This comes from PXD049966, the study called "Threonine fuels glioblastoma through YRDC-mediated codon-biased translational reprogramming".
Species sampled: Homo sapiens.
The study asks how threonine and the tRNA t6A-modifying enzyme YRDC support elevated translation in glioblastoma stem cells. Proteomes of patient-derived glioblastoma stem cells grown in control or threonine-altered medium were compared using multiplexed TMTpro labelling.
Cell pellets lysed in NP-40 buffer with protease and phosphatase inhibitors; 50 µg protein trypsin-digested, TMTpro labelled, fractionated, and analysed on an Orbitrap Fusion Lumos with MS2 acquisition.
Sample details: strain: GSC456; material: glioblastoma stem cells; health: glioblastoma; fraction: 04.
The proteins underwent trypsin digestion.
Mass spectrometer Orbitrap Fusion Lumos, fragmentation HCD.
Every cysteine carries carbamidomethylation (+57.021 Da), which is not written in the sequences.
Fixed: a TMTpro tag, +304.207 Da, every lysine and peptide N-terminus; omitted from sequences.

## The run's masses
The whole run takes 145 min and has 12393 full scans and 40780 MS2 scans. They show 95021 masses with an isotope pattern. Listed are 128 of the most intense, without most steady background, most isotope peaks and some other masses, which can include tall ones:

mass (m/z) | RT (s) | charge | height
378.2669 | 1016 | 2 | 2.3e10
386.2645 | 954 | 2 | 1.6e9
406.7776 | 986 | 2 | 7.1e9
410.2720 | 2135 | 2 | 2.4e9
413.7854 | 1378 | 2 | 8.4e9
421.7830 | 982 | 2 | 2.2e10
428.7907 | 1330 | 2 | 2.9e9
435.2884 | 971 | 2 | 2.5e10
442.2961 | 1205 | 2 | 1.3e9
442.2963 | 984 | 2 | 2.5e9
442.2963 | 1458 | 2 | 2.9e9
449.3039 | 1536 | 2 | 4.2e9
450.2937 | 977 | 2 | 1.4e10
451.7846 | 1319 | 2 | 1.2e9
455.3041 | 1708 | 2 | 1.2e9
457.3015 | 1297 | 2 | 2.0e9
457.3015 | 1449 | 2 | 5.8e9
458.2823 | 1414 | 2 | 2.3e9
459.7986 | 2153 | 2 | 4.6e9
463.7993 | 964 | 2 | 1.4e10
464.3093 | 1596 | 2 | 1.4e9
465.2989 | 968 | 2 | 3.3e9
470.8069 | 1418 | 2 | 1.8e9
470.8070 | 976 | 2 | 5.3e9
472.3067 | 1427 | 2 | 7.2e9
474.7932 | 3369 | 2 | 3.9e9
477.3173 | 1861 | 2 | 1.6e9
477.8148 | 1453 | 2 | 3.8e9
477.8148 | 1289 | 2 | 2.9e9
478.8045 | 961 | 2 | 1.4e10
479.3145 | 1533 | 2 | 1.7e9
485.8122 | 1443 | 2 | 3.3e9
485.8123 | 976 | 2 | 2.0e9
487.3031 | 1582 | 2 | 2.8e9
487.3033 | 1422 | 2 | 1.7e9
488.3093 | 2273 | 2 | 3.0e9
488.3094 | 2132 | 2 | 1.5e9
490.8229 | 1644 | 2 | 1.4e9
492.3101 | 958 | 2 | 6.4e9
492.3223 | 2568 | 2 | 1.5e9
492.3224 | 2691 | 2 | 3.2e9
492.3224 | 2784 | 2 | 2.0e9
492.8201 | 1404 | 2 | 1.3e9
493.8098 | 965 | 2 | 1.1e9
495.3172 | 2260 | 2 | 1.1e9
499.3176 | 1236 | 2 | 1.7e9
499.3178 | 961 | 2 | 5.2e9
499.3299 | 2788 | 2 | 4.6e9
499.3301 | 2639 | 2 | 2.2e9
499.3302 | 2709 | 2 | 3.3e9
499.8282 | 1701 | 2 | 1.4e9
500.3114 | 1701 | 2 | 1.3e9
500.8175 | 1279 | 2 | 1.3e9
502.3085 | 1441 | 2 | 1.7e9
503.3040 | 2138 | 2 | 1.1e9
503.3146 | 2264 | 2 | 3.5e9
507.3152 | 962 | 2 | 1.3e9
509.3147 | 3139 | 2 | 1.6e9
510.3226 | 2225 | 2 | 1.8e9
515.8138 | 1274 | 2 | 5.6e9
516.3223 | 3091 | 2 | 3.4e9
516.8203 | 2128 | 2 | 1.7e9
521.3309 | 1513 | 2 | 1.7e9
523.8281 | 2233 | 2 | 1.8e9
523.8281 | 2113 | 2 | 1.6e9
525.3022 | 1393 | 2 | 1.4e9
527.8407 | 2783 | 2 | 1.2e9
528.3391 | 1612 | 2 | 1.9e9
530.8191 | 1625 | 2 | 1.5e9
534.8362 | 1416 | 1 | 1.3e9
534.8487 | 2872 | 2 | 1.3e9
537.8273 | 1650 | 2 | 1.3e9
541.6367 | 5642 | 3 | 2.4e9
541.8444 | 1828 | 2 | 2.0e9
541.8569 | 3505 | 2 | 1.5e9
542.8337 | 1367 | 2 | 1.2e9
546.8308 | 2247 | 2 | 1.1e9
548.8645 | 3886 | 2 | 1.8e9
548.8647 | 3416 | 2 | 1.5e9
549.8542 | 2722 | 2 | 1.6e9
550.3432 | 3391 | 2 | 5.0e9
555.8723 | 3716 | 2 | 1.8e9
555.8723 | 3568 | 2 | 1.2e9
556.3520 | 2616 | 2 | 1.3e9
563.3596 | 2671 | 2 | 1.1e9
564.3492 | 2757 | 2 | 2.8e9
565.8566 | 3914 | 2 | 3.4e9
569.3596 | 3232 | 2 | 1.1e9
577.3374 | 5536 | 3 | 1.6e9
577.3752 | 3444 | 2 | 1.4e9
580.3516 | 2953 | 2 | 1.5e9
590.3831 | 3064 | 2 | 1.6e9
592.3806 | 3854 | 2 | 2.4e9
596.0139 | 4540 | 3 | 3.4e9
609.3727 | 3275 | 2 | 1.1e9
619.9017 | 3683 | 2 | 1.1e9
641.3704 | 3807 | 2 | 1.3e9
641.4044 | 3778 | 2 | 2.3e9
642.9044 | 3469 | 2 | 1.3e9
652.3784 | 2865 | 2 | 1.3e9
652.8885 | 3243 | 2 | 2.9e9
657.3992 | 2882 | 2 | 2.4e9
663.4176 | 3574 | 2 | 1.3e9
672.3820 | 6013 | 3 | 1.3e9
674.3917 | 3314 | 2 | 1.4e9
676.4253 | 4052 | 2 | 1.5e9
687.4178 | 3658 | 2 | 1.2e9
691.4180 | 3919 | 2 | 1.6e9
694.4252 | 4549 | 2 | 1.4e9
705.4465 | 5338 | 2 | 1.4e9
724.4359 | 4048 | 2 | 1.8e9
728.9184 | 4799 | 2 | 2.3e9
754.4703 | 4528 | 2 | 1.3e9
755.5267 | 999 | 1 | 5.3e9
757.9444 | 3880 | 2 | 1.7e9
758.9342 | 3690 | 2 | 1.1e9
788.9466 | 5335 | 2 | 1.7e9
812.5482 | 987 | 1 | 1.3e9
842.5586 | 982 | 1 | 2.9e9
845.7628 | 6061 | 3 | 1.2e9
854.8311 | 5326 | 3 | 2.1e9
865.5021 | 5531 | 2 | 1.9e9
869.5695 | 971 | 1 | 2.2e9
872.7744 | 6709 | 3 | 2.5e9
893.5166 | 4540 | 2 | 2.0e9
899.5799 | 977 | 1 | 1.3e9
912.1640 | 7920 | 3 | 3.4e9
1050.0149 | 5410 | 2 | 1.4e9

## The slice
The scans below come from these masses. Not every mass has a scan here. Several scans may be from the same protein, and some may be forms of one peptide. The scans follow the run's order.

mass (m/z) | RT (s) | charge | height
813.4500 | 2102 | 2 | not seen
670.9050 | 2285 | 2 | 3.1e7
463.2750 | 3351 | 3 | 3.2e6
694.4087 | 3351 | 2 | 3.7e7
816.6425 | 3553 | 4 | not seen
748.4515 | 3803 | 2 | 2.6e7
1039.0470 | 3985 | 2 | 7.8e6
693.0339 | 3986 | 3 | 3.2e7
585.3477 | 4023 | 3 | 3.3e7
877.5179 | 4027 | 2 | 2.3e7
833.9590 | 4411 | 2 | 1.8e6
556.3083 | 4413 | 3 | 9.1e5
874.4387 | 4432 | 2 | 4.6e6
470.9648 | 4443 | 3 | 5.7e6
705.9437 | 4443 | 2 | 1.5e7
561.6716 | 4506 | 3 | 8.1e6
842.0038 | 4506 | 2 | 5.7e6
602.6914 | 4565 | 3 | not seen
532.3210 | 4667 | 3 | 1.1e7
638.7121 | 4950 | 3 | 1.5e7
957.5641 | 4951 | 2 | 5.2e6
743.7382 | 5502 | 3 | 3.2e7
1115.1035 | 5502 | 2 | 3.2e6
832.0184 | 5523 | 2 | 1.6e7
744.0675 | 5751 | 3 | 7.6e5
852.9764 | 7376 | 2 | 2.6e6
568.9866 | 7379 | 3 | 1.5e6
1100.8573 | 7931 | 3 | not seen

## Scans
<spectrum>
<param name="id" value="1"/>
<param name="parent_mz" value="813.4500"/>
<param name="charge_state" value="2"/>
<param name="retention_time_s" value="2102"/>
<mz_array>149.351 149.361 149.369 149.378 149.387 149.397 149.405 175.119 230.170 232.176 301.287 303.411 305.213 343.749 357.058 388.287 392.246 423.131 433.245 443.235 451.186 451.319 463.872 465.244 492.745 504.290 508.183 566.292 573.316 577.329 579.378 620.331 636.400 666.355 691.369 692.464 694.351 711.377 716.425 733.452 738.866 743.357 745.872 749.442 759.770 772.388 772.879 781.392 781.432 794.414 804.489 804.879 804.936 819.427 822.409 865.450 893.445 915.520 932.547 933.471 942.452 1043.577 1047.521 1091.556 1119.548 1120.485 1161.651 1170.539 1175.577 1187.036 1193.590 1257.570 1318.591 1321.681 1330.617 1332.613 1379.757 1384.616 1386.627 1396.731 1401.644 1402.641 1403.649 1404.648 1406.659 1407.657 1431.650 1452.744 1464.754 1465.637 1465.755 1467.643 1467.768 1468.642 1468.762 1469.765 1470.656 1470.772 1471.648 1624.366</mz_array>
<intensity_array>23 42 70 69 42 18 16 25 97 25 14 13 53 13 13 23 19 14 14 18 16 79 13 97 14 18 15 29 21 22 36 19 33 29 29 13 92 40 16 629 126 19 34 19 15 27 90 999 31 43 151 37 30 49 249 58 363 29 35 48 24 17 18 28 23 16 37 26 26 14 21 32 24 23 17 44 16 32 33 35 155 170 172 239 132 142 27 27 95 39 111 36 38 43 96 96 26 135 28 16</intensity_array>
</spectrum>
Sequence: CTQQAPGQK, 99%
From: Talin-1 (TLN1, Q9Y490) (or a close relative)
Assigned peaks:
y4: 733.452
b5: 893.445
b4: 822.409
y5: 804.489
b1: 465.244
b3: 694.351
y1: 451.319
a5: 865.450
tag ion: 305.213
a4: 794.414
y8: 1161.651
y2: 579.378
y6: 932.547
y3: 636.400
p-NH3 2+: 804.936
y6-NH3: 915.520
a3: 666.355
b2: 566.292
b8: 1175.577
b7: 1047.521
y7-NH3: 1043.577
y4-NH3: 716.425

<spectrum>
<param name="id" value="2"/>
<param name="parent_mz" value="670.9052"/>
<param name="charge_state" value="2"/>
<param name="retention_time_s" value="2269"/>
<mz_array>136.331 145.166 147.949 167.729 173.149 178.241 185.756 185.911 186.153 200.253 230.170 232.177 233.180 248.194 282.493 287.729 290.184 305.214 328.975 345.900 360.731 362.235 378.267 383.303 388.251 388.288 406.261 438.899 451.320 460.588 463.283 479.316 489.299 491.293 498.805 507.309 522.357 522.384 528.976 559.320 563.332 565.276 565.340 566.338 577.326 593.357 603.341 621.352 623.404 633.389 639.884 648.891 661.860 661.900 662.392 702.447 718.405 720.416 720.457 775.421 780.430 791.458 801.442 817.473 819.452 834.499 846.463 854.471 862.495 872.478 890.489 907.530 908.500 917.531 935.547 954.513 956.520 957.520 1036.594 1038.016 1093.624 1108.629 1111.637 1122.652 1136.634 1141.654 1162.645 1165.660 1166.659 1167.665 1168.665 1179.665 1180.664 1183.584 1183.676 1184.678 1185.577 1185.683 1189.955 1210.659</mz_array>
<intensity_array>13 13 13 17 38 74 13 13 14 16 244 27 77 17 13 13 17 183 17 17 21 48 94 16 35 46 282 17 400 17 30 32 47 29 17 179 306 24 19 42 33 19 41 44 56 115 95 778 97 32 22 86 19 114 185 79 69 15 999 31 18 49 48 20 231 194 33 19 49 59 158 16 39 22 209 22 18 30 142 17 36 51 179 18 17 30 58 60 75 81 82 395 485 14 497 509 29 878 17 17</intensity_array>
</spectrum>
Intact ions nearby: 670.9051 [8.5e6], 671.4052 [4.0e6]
Sequence: TTNPTAK, 99%
From: Talin-1 (TLN1, Q9Y490)
Assigned peaks:
y4: 720.457
b3: 621.352
y1: 451.320
y2: 522.357
b1: 406.261
b5: 819.452
y6: 935.547
y5: 834.499
p-NH3 2+: 662.392
tag ion: 305.214
b2: 507.309
b6: 890.489
a3: 593.357
p-H2O 2+: 661.900
y3: 623.404
b3-H2O: 603.341
a1: 378.267
y4-H2O: 702.447
b4: 718.405
b6-H2O: 872.478
a6: 862.495
a5: 791.458
b5-H2O: 801.442
b2-H2O: 489.299
a2: 479.316
y6-H2O: 917.531
y4 2+: 360.731
y5-NH3: 817.473

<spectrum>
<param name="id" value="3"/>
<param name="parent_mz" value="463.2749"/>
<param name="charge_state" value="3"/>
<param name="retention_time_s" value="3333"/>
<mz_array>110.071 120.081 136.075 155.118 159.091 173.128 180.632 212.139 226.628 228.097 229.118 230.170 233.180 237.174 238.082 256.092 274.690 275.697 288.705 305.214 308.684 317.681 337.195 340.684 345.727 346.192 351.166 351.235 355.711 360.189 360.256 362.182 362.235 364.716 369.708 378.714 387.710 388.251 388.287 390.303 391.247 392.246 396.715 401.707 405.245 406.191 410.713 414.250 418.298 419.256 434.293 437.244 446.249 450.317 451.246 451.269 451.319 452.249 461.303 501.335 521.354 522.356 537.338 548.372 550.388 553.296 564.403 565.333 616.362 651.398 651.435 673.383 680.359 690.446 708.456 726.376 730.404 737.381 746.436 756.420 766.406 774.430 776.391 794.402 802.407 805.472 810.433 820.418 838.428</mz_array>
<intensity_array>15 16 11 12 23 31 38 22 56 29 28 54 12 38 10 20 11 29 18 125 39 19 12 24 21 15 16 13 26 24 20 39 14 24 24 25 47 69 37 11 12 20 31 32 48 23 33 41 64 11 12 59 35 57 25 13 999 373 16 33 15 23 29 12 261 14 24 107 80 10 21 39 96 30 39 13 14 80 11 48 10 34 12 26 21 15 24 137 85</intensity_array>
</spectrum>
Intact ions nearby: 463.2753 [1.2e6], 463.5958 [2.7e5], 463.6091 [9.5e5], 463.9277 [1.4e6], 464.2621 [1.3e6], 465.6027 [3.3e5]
Sequence: M[Oxidation]LDGTVK, 99%
From: Talin-1 (TLN1, Q9Y490)
Assigned peaks:
y1: 451.319
b1: 452.249
y2: 550.388
b5-H2O: 820.418
tag ion: 305.214
b2: 565.333
b3: 680.359
b5: 838.428
b4: 737.381
b3-CH4SO: 616.362
y4: 708.456
b4-CH4SO: 673.383
b5-CH4SO: 774.430
b2-CH4SO: 501.335
y4-H2O: 690.446
y2 2+: 275.697
a2: 537.338
int(LD): 229.118
a5: 810.433
y3: 651.435
y4-H2O 2+: 345.727
y5-H2O: 805.472
y1-NH3: 434.293

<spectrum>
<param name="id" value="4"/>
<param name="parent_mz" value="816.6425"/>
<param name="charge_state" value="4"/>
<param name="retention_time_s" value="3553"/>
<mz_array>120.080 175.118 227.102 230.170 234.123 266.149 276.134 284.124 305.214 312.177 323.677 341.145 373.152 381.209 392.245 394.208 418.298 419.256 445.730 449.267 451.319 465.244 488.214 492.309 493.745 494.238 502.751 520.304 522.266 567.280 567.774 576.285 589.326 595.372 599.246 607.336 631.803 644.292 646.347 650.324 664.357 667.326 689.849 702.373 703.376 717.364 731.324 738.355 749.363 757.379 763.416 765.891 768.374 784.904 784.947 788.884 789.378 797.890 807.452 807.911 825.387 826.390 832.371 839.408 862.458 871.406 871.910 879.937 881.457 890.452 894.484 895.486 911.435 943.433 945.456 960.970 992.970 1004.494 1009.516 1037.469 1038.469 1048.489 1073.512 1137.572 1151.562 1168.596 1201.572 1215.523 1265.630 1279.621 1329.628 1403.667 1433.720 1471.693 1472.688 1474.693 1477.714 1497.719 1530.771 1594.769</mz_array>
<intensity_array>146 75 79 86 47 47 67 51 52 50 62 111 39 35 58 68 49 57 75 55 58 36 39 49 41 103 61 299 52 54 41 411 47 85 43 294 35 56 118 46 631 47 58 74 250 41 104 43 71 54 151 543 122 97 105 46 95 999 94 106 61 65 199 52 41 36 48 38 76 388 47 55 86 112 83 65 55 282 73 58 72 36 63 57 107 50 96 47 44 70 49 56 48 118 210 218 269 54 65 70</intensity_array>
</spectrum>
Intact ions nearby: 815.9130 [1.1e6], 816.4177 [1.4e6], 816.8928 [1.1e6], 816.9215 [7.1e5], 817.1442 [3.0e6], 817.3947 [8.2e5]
Sequence: SGASGPENFQVGSM[Oxidation]PPAQQQITSGQM[Oxidation]HR, 99%
From: Talin-1 (TLN1, Q9Y490)
Assigned peaks:
y14 2+: 797.890
b5: 664.357
y14-CH4SO 2+: 765.891
b7: 890.452
b3: 520.304
b4: 607.336
b8: 1004.494
y7: 832.371
F immonium: 120.080
y7-CH4SO: 768.374
b5-H2O: 646.347
y17 2+: 943.433
int(PEN): 341.145
b9: 1151.562
y6: 731.324
y10: 1201.572
y14-NH3 2+: 789.378
y17-CH4SO 2+: 911.435
y8: 945.456
int(PE): 227.102
y8-CH4SO: 881.457
y1: 175.118
y9-CH4SO: 1009.516
y13 2+: 749.363
b10: 1279.621
y14: 1594.769
int(PPAQ): 394.208
int(FQ): 276.134
y18-CH4SO 2+: 960.970
y14-CH4SO: 1530.771
y9: 1073.512
b1: 392.245
y10-CH4SO: 1137.572
y5: 644.292
b2: 449.267
y18 2+: 992.970
y13: 1497.719
int(PPAQQ): 522.266
y15-CH4SO 2+: 839.408
tag ion: 305.214
int(GPE): 284.124
y2: 312.177
a3: 492.309
y11: 1329.628
y15 2+ isotope: 871.910
y13-CH4SO: 1433.720
y6-CH4SO: 667.326
b4-H2O: 589.326
int(PPA): 266.149
int(PPAQQQ): 650.324
y14-H2O 2+: 788.884
y11-CH4SO: 1265.630
a7: 862.458
y13-CH4SO 2+: 717.364
int(PENF): 488.214
y15 2+: 871.406
y19-NH3 2+: 1048.489

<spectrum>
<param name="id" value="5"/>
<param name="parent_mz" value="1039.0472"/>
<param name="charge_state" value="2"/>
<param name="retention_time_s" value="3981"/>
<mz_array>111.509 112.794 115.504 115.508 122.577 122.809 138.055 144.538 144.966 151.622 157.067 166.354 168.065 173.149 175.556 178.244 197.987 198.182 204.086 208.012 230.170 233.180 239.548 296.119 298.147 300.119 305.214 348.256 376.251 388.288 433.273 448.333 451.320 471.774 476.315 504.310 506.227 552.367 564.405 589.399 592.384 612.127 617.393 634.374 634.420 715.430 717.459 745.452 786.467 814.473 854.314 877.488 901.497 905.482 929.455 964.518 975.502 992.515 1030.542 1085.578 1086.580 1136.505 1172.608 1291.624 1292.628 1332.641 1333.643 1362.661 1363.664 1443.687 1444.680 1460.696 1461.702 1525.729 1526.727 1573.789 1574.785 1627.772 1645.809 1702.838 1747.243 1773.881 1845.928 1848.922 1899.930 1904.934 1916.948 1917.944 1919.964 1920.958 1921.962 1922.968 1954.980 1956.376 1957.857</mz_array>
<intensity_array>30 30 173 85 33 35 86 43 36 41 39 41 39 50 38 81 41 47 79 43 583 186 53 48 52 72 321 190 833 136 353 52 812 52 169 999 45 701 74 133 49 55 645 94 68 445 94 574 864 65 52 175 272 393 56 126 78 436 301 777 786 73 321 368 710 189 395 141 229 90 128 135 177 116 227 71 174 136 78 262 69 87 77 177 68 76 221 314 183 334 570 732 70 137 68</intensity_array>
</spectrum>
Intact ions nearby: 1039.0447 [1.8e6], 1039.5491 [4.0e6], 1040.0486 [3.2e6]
Sequence: AGALQCSPSDAYTK, 99%
From: Talin-1 (TLN1, Q9Y490)
Assigned peaks:
b3: 504.310
y4: 786.467
b1: 376.251
y1: 451.320
y7 isotope: 1086.580
y7: 1085.578
y2: 552.367
b4: 617.393
b5: 745.452
y3: 715.430
b7: 992.515
b6: 905.482
b10: 1291.624
b2: 433.273
y8: 1172.608
tag ion: 305.214
p-NH3 2+: 1030.542
y5: 901.497
b11 isotope: 1363.664
a1: 348.256
y9: 1332.641
y10 isotope: 1461.702
a6: 877.488
a3: 476.315
b11: 1362.661
y10: 1460.696
a4: 589.399
a7: 964.518
b12: 1525.729
a5: 717.459
int(PSD): 300.119
y11: 1573.789

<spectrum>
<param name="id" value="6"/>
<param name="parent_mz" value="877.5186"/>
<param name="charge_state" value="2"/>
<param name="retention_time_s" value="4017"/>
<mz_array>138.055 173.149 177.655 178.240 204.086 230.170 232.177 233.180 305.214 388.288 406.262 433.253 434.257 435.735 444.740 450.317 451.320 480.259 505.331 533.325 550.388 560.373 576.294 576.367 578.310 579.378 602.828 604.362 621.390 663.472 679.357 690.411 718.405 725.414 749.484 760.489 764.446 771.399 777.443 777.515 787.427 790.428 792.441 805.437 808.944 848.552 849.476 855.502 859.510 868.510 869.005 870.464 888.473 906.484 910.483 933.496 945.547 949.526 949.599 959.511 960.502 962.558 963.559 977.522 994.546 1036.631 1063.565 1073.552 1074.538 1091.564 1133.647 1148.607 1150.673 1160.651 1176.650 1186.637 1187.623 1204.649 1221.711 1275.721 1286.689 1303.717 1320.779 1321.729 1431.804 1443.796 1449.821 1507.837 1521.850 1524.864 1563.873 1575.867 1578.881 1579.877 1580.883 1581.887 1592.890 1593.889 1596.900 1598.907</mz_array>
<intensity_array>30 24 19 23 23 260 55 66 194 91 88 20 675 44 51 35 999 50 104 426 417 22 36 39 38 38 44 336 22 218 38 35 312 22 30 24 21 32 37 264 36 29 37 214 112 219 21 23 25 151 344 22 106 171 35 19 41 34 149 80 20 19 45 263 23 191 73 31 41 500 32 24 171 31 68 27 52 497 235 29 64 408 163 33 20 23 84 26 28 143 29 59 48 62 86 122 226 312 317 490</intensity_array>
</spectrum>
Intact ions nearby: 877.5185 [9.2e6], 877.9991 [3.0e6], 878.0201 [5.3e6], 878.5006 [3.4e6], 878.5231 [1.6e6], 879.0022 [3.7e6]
Sequence: EVANSTANLVK, 99%
From: Talin-1 (TLN1, Q9Y490) (or a close relative)
Assigned peaks:
y1: 451.320
b1: 434.257
b8: 1091.564
b9: 1204.649
b2: 533.325
y2: 550.388
b10: 1303.717
p-NH3 2+: 869.005
b3: 604.362
b4: 718.405
y4: 777.515
b7: 977.522
y9: 1221.711
y5: 848.552
y3: 663.472
b5: 805.437
tag ion: 305.214
y7: 1036.631
b6: 906.484
y8: 1150.673
y10: 1320.779
p-H2O 2+: 868.510
y6: 949.599
b6-H2O: 888.473
a2: 505.331
a1: 406.262
b7-H2O: 959.511
a8: 1063.565
a9: 1176.650
b10-NH3: 1286.689
b9-NH3: 1187.623
b8-NH3: 1074.538
a3: 576.367
a5: 777.443
b5-H2O: 787.427
a4: 690.411
a7: 949.526
y8-NH3: 1133.647
b8-H2O: 1073.552
a10: 1275.721
b9-H2O: 1186.637
y4-NH3: 760.489
b7-NH3: 960.502

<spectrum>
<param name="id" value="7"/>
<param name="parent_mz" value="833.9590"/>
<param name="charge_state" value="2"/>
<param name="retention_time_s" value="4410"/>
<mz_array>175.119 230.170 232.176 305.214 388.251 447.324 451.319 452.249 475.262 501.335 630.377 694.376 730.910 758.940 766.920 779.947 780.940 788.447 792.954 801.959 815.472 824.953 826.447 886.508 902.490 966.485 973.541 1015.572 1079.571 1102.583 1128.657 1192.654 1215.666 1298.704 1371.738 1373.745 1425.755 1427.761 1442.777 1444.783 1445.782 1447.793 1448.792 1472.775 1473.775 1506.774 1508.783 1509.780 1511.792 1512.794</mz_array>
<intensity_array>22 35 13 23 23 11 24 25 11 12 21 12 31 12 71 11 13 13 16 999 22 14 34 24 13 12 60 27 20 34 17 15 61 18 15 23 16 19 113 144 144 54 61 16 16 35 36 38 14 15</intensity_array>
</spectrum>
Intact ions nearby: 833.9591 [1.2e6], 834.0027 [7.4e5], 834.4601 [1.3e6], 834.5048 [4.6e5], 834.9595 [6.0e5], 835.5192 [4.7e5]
Sequence: M[Oxidation]LESAGGLIQTAR, 90%
From: Talin-1 (TLN1, Q9Y490)
Assigned peaks:
p-CH4SO 2+: 801.959
y12: 1215.666
y10: 973.541
y11: 1102.583
b8-CH4SO: 1015.572
b1: 452.249
y9: 886.508
tag ion: 305.214
y8: 815.472
y1: 175.119
b3-CH4SO: 630.377
b8: 1079.571
b9-CH4SO: 1128.657
b9: 1192.654
p-H2O 2+: 824.953
b5-CH4SO: 788.447
b7-CH4SO: 902.490
b7: 966.485
b2-CH4SO: 501.335
b3: 694.376
y4: 475.262

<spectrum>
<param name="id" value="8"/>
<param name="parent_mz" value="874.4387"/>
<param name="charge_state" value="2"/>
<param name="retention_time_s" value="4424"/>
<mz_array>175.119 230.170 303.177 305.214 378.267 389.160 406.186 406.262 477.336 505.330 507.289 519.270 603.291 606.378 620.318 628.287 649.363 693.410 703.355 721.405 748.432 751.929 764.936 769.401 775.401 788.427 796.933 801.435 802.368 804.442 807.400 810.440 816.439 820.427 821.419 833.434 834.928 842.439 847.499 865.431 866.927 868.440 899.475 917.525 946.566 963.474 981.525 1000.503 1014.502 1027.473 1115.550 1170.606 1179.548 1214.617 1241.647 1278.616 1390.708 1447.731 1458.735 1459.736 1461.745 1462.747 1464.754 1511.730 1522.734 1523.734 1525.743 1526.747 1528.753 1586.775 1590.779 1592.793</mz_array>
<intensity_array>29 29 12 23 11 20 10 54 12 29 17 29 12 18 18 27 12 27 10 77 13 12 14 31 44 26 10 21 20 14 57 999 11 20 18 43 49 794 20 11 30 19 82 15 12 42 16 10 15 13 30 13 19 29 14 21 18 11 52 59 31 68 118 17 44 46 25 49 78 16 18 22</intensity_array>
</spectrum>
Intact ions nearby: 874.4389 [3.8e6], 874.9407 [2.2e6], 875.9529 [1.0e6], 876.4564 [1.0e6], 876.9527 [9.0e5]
Sequence: TVTDM[Oxidation]LM[Oxidation]TICAR, 90%
From: Talin-1 (TLN1, Q9Y490)
Assigned peaks:
p-CH4SO 2+: 842.439
b4: 721.405
b1: 406.262
y8-CH4SO: 963.474
y1: 175.119
y4: 519.270
b2: 505.330
a4: 693.410
tag ion: 305.214
y11-CH4SO: 1278.616
y3-NH3: 389.160
y10-CH4SO: 1179.548
b5: 868.440
y5: 620.318
b3: 606.378
b6: 981.525
b6-CH4SO: 917.525
b5-CH4SO: 804.442
y8: 1027.473
a2: 477.336
y5-NH3: 603.291
y7-CH4SO: 816.439
a1: 378.267
p-H2O 2+: 865.431
y6-CH4SO: 703.355
y3: 406.186

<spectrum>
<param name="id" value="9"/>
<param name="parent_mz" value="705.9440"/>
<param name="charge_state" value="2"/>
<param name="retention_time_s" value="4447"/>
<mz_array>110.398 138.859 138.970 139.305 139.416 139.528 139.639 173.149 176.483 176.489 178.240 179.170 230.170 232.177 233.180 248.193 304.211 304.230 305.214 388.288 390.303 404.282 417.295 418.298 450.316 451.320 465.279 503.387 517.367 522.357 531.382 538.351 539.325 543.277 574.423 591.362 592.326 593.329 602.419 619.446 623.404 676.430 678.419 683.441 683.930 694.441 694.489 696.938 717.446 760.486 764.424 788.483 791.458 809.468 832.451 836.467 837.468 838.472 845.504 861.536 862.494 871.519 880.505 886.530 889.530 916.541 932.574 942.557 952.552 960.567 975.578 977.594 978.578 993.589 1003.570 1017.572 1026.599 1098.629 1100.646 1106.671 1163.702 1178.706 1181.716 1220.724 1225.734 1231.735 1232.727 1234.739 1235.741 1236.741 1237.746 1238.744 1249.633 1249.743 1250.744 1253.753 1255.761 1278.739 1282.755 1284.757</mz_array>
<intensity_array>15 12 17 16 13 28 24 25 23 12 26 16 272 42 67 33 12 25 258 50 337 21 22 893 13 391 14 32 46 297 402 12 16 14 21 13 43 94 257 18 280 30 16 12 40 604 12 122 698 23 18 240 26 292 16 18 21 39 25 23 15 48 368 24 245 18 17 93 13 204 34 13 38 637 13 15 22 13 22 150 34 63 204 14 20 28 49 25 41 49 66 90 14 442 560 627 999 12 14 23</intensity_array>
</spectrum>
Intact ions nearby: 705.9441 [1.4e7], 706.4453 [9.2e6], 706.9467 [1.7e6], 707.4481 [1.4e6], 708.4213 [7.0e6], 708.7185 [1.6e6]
Sequence: ILADATAK, 99%
From: Talin-1 (TLN1, Q9Y490)
Assigned peaks:
b1: 418.298
b4: 717.446
y7: 993.589
y4: 694.441
b2: 531.382
y1: 451.320
y6: 880.505
a1: 390.303
y2: 522.357
y5: 809.468
y3: 623.404
tag ion: 305.214
b3: 602.419
b6: 889.530
b5: 788.483
b7: 960.567
p-H2O 2+: 696.938
b7-H2O: 942.557
b6-H2O: 871.519
y7-H2O: 975.578
a2: 503.387
y4-H2O: 676.430
y5-H2O: 791.458
a5: 760.486
a6: 861.536
a3: 574.423
a7: 932.574
y6-H2O: 862.494

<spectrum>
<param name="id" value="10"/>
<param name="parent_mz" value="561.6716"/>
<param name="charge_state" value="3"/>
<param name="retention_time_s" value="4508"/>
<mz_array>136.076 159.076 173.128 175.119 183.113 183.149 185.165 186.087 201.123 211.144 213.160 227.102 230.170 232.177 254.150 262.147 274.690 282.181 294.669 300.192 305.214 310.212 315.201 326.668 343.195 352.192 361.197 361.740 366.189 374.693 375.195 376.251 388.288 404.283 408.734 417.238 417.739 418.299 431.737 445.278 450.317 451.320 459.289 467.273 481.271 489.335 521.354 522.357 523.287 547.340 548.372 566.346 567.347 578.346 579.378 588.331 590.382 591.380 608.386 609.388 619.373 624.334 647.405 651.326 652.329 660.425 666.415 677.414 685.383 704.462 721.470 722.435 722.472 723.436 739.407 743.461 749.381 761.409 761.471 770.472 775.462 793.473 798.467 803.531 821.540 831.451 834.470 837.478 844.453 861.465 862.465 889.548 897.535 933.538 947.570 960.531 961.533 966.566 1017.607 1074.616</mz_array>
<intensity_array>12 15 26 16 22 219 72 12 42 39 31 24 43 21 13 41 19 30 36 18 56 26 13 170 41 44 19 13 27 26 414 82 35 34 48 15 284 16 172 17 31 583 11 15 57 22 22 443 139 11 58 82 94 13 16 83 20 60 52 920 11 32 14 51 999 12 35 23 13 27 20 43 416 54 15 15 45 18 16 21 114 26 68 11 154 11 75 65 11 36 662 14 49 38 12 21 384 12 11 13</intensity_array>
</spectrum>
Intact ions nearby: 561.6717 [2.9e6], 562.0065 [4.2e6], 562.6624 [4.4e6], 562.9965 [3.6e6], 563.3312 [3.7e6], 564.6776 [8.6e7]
Sequence: AM[Oxidation]EPIVISAK, 99%
From: Talin-1 (TLN1, Q9Y490)
Assigned peaks:
b3: 652.329
y3: 609.388
b5: 862.465
y1: 451.320
y2: 522.357
y4: 722.472
b6: 961.533
int(PI-CO): 183.149
y5: 821.540
b2: 523.287
b3-CH4SO: 588.331
b1: 376.251
a5: 834.470
int(IV-CO): 185.165
b5-CH4SO: 798.467
y3-H2O: 591.380
tag ion: 305.214
b6-CH4SO: 897.535
b4: 749.381
int(IS): 201.123
int(PI): 211.144
a6: 933.538
a3: 624.334
int(IV): 213.160
int(VIS-H2O): 282.181
y4-H2O: 704.462
int(PIV): 310.212
int(IS-CO): 173.128
int(EP): 227.102
int(IS-H2O): 183.113
int(VIS): 300.192
int(SA): 159.076
y4 2+: 361.740
b4-CH4SO: 685.383
b7: 1074.616
b5-H2O: 844.453
y5-H2O: 803.531
b2-CH4SO: 459.289

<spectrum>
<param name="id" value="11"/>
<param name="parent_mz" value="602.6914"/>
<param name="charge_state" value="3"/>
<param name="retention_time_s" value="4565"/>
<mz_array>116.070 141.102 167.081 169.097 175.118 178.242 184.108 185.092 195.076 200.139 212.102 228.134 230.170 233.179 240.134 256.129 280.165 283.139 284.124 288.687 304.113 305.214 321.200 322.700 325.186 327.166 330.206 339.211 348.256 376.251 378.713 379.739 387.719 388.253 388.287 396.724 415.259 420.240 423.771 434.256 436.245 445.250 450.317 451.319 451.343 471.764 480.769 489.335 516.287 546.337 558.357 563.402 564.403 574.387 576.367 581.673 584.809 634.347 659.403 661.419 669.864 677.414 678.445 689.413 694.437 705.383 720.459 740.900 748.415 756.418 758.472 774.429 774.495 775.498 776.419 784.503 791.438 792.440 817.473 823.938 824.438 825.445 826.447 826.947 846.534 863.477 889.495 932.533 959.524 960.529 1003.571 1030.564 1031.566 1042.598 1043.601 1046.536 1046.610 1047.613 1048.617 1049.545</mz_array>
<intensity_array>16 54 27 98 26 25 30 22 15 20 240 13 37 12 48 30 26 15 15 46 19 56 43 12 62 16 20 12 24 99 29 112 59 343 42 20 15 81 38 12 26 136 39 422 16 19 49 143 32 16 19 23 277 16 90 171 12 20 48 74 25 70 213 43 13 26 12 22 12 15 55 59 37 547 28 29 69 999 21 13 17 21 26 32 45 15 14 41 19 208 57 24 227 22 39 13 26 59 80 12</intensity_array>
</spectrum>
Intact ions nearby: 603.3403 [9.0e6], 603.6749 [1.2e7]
Sequence: ALSTDPAAPNLK, 99%
From: Talin-1 (TLN1, Q9Y490)
Assigned peaks:
b5: 792.440
y4: 775.498
y1: 451.319
y4 2+: 388.253
y2: 564.403
int(PN): 212.102
b8: 1031.566
y3: 678.445
b7: 960.529
b2: 489.335
y4-NH3 2+: 379.739
b1: 376.251
int(PA): 169.097
b3: 576.367
y3-NH3: 661.419
b4: 677.414
int(PNL): 325.186
b5-H2O: 774.429
a8: 1003.571
tag ion: 305.214
y4-NH3: 758.472
int(PA-CO): 141.102
b4-H2O: 659.403
int(PAA): 240.134
y5: 846.534
a7: 932.533
y5 2+: 423.771
int(PN-CO): 184.108
a1: 348.256
int(NL-CO): 200.139
b3-H2O: 558.357
int(STD): 304.113
int(DPA): 284.124
int(APN): 283.139
y5-NH3 2+: 415.259
b6: 889.495
int(NL): 228.134

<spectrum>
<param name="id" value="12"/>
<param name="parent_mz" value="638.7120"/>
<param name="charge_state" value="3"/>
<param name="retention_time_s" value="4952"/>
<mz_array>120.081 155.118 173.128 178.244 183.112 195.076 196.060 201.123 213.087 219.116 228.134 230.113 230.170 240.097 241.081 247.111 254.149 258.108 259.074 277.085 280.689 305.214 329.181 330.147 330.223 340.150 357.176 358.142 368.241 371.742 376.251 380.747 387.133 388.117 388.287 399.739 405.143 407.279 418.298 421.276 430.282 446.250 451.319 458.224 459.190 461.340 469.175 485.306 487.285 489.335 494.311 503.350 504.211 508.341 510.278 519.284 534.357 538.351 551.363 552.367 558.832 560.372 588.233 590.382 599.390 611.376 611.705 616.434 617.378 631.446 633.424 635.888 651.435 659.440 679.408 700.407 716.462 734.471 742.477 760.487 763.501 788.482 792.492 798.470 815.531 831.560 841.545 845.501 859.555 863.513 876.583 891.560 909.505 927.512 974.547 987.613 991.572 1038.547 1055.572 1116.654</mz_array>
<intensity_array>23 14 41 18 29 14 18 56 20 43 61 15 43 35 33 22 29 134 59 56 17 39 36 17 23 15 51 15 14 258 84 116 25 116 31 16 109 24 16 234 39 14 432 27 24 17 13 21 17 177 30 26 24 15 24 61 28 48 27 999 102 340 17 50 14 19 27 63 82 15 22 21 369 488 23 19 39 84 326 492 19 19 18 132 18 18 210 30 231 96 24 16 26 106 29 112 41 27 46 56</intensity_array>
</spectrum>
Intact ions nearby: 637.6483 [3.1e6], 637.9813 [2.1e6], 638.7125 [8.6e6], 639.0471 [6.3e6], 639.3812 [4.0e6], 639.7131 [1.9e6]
Sequence: AIAVTVQEM[Oxidation]VTK, 99%
From: Talin-1 (TLN1, Q9Y490)
Assigned peaks:
y2: 552.367
b5: 760.487
b4: 659.440
y1: 451.319
y3: 651.435
b3: 560.372
b5-H2O: 742.477
b6: 859.555
b6-H2O: 841.545
b2: 489.335
int(QE): 258.108
y4: 798.470
b7: 987.613
int(QEM[Oxidation]): 405.143
y5: 927.512
y5-CH4SO: 863.513
b1: 376.251
y4-CH4SO: 734.471
p-CH4SO 3+: 617.378
y6-H2O 2+: 519.284
int(VQ): 228.134
int(EM[Oxidation]-H2O): 259.074
int(EM[Oxidation]): 277.085
int(VT): 201.123
b8: 1116.654
int(VQE): 357.176
y6: 1055.572
int(M[Oxidation]V-CO): 219.116
y6-CH4SO: 991.572
int(VT-CO): 173.128
tag ion: 305.214
int(TVQ): 329.181
int(QE-H2O): 240.097
int(VT-H2O): 183.112
y2-H2O: 534.357
int(TVQE): 458.224
y6-NH3: 1038.547
y5-H2O: 909.505
int(QEM[Oxidation]-H2O): 387.133
int(VQEM[Oxidation]): 504.211
int(M[Oxidation]V): 247.111
y3-H2O: 633.424
a6: 831.560
a2: 461.340
y4 2+: 399.739
a4: 631.446
int(QE-CO): 230.113

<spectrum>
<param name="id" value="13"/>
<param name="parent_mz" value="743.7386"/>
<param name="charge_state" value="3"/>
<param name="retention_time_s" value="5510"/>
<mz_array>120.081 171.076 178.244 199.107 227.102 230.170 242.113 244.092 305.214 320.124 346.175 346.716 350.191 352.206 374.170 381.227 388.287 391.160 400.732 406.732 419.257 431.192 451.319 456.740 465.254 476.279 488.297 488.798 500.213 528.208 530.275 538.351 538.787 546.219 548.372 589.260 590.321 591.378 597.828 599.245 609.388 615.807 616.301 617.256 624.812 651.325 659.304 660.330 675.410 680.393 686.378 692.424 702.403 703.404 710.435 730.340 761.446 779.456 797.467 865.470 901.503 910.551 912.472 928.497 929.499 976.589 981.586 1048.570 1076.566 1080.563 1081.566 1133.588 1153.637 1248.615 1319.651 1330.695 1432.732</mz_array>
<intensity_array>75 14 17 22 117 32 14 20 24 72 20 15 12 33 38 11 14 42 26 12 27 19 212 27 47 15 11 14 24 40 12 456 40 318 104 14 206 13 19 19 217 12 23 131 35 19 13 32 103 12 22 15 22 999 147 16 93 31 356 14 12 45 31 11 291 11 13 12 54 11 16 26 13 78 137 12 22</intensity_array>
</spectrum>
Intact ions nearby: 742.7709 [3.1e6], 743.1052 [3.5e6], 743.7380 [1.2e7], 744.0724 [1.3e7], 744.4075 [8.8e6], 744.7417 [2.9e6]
Sequence: NGNLPEFGDAISTASK, 99%
From: Talin-1 (TLN1, Q9Y490)
Assigned peaks:
b4: 703.404
y2: 538.351
y5: 797.467
int(PEFGD): 546.219
b6: 929.499
y3: 609.388
y1: 451.319
b3: 590.321
y4: 710.435
b10: 1319.651
int(PEFGDA): 617.256
int(PE): 227.102
a4: 675.410
b9: 1248.615
F immonium: 120.081
int(FGD): 320.124
b7: 1076.566
y6: 910.551
int(FGDA): 391.160
int(PEF): 374.170
y5-H2O: 779.456
b6-NH3: 912.472
b1: 419.257
b8: 1133.588
tag ion: 305.214
b11: 1432.732
b4-NH3: 686.378
int(PE-CO): 199.107
int(GDA): 244.092
int(PEFG): 431.192
y4-H2O 2+: 346.716
b2: 476.279
y4-H2O: 692.424
y3-H2O: 591.378
y9: 1153.637
y7: 981.586
a6: 901.503
a7: 1048.570

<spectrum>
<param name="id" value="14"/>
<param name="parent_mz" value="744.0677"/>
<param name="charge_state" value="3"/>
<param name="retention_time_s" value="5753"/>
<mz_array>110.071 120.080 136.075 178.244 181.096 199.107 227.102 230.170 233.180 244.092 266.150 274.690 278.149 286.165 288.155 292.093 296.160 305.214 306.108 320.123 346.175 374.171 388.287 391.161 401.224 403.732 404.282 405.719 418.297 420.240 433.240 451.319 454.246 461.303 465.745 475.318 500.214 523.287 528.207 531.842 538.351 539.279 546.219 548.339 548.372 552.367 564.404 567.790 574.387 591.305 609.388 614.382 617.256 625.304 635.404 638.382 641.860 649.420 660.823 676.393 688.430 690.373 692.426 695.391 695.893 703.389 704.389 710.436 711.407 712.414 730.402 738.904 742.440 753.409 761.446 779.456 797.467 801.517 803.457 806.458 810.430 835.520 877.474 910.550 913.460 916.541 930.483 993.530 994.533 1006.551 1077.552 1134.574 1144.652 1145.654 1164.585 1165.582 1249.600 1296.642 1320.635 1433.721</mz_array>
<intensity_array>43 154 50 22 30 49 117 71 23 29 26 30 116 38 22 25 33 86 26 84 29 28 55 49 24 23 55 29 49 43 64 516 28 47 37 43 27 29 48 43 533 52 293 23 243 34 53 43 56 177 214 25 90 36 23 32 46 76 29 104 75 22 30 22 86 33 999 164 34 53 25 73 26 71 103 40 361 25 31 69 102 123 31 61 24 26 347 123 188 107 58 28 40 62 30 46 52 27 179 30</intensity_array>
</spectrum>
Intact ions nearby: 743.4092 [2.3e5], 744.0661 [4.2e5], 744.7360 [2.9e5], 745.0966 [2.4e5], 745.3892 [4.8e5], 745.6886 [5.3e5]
Compared with scan 13, this peptide measures about 0.99 Da heavier. Recurring here: scan 13's y1, y2, y3, y4, y5 and y6. Moved by the same mass: scan 13's b1 to 420.240, b3 to 591.305, b4 to 704.389, b6 to 930.483, b7 to 1077.552.
Sequence: N[Deamidated]GNLPEFGDAISTASK, 98%
From: Talin-1 (TLN1, Q9Y490)
Assigned peaks:
b4: 704.389
y2: 538.351
y1: 451.319
y5: 797.467
b6: 930.483
int(PEFGD): 546.219
y3: 609.388
b10: 1320.635
b3: 591.305
y4: 710.436
F immonium: 120.080
int(PE): 227.102
a4: 676.393
int(PEFGDA): 617.256
tag ion: 305.214
int(FGD): 320.123
y6: 910.550
b7: 1077.552
b9: 1249.600
int(FGDA): 391.161
int(PE-CO): 199.107
b1: 420.240
y5-H2O: 779.456
y14 2+: 877.474
b11: 1433.721
y4-H2O: 692.426
int(GDA): 244.092
b8: 1134.574
int(PEF): 374.171
b6-NH3: 913.460

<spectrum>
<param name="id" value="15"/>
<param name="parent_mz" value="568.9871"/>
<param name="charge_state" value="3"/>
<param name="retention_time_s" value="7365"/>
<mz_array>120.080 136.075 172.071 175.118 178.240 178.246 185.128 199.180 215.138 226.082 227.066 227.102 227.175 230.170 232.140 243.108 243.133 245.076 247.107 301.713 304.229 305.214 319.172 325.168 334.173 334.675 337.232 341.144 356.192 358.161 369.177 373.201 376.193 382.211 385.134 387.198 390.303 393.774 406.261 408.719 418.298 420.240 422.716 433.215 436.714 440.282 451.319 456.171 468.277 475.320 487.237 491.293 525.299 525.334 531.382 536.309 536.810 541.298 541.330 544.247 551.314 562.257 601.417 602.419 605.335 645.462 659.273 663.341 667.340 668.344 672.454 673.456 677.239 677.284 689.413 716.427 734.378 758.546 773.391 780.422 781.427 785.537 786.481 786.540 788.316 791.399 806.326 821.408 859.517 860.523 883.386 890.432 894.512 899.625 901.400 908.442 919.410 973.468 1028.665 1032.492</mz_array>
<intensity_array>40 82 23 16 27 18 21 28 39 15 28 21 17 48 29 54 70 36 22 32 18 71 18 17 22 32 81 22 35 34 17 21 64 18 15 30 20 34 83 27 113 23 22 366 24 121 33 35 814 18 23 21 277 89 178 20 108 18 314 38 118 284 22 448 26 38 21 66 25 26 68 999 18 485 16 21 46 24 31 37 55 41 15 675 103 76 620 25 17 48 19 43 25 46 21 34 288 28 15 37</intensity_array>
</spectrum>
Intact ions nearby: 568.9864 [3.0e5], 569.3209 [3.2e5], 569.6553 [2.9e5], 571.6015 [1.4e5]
Sequence: LLAALLEDEGGSGR, 99%
From: Talin-1 (TLN1, Q9Y490)
Assigned peaks:
b4: 673.456
b5: 786.540
y8: 806.326
y7: 677.284
b3: 602.419
y5: 433.215
y9: 919.410
y6: 562.257
b2: 531.382
b1: 418.298
y8-H2O: 788.316
tag ion: 305.214
int(LE): 243.133
y4: 376.193
b6: 899.625
int(LE-CO): 215.138
y6-H2O: 544.247
a4: 645.462
y10: 1032.492
int(ED): 245.076
int(LED): 358.161
y2: 232.140
int(ED-H2O): 227.066
int(LL-CO): 199.180
a5: 758.546
y7-H2O: 659.273
y9-H2O: 901.400
int(LA): 185.128
a1: 390.303
y3: 319.172
int(LL): 227.175
y1: 175.118
b7: 1028.665

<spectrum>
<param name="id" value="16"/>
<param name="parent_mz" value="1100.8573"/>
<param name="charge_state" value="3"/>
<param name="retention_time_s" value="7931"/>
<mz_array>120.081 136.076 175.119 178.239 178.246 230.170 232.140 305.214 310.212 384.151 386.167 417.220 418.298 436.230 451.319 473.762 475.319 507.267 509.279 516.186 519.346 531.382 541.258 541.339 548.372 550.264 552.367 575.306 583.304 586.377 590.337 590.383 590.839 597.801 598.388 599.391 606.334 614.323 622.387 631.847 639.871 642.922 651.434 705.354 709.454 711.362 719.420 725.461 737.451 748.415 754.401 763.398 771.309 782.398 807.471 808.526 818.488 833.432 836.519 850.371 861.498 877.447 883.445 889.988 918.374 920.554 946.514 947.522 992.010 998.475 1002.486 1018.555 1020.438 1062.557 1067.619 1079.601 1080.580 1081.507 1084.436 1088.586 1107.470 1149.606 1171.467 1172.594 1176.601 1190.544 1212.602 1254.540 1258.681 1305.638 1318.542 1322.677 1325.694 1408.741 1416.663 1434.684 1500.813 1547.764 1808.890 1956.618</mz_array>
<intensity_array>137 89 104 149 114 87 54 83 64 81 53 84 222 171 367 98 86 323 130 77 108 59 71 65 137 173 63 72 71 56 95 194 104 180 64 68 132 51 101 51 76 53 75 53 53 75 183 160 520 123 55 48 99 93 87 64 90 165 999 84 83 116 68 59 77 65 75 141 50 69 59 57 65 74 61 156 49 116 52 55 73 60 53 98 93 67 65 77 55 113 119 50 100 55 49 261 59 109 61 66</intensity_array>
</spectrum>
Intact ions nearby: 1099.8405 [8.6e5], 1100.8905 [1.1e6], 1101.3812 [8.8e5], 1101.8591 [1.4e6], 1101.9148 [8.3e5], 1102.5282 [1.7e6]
Sequence: YDQATDTILTVTENIFSSM[Oxidation]GDAGEM[Oxidation]VR, 90%
From: Talin-1 (TLN1, Q9Y490)
Assigned peaks:
y4: 550.264
F immonium: 120.081
y12: 1318.542
b7-H2O: 1081.507
y1: 175.119
b9: 1325.694
b4: 782.398
Y immonium: 136.076
y8: 850.371
tag ion: 305.214
y12-CH4SO: 1254.540
b3: 711.362
y11-CH4SO: 1107.470
b2: 583.304
b6: 998.475
b5: 883.445
y10-CH4SO: 1020.438
b8: 1212.602
a4: 754.401
y11: 1171.467
y10: 1084.436
y6-CH4SO: 614.323

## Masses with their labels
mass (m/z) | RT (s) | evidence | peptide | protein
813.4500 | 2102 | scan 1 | CTQQAPGQK | TLN1 (or a close relative)
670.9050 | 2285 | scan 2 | TTNPTAK | TLN1
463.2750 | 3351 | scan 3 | M[Oxidation]LDGTVK | TLN1
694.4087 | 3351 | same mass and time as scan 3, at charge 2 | M[Oxidation]LDGTVK | TLN1
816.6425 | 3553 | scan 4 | SGASGPENFQVGSM[Oxidation]PPAQQQITSGQM[Oxidation]HR | TLN1
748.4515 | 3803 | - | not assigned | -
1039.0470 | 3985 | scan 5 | AGALQCSPSDAYTK | TLN1
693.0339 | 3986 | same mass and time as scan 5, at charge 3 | AGALQCSPSDAYTK | TLN1
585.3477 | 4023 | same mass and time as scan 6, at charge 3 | EVANSTANLVK | TLN1 (or a close relative)
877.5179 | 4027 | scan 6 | EVANSTANLVK | TLN1 (or a close relative)
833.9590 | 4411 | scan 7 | M[Oxidation]LESAGGLIQTAR | TLN1
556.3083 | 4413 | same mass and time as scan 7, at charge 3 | M[Oxidation]LESAGGLIQTAR | TLN1
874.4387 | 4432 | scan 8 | TVTDM[Oxidation]LM[Oxidation]TICAR | TLN1
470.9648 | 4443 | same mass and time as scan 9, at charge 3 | ILADATAK | TLN1
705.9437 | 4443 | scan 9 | ILADATAK | TLN1
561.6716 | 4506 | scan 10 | AM[Oxidation]EPIVISAK | TLN1
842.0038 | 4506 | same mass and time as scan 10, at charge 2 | AM[Oxidation]EPIVISAK | TLN1
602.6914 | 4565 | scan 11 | ALSTDPAAPNLK | TLN1
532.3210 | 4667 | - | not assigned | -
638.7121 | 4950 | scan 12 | AIAVTVQEM[Oxidation]VTK | TLN1
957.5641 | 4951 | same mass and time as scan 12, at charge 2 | AIAVTVQEM[Oxidation]VTK | TLN1
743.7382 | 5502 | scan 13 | NGNLPEFGDAISTASK | TLN1
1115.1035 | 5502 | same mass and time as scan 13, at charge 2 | NGNLPEFGDAISTASK | TLN1
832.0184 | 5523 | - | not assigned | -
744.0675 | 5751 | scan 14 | N[Deamidated]GNLPEFGDAISTASK | TLN1
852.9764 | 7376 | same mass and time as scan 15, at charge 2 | LLAALLEDEGGSGR | TLN1
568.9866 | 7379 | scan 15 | LLAALLEDEGGSGR | TLN1
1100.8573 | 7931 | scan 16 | YDQATDTILTVTENIFSSM[Oxidation]GDAGEM[Oxidation]VR | TLN1

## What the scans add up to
- Scans 1, 2, 3, 4, 5, 6, 7, 8, 9, 10, 11, 12, 13, 14, 15 and 16: 15 peptides of Talin-1 (TLN1, Q9Y490). These scans cover residues 92-98, 107-118, 455-482, 593-606, 798-824, 862-869, 1321-1332, 1353-1361, 1416-1431, 1516-1522, 1531-1541, 1595-1604, 1606-1618, 1863-1874 and 1934-1947 of its 2541 residues. 2 of the peptides could also come from a close relative.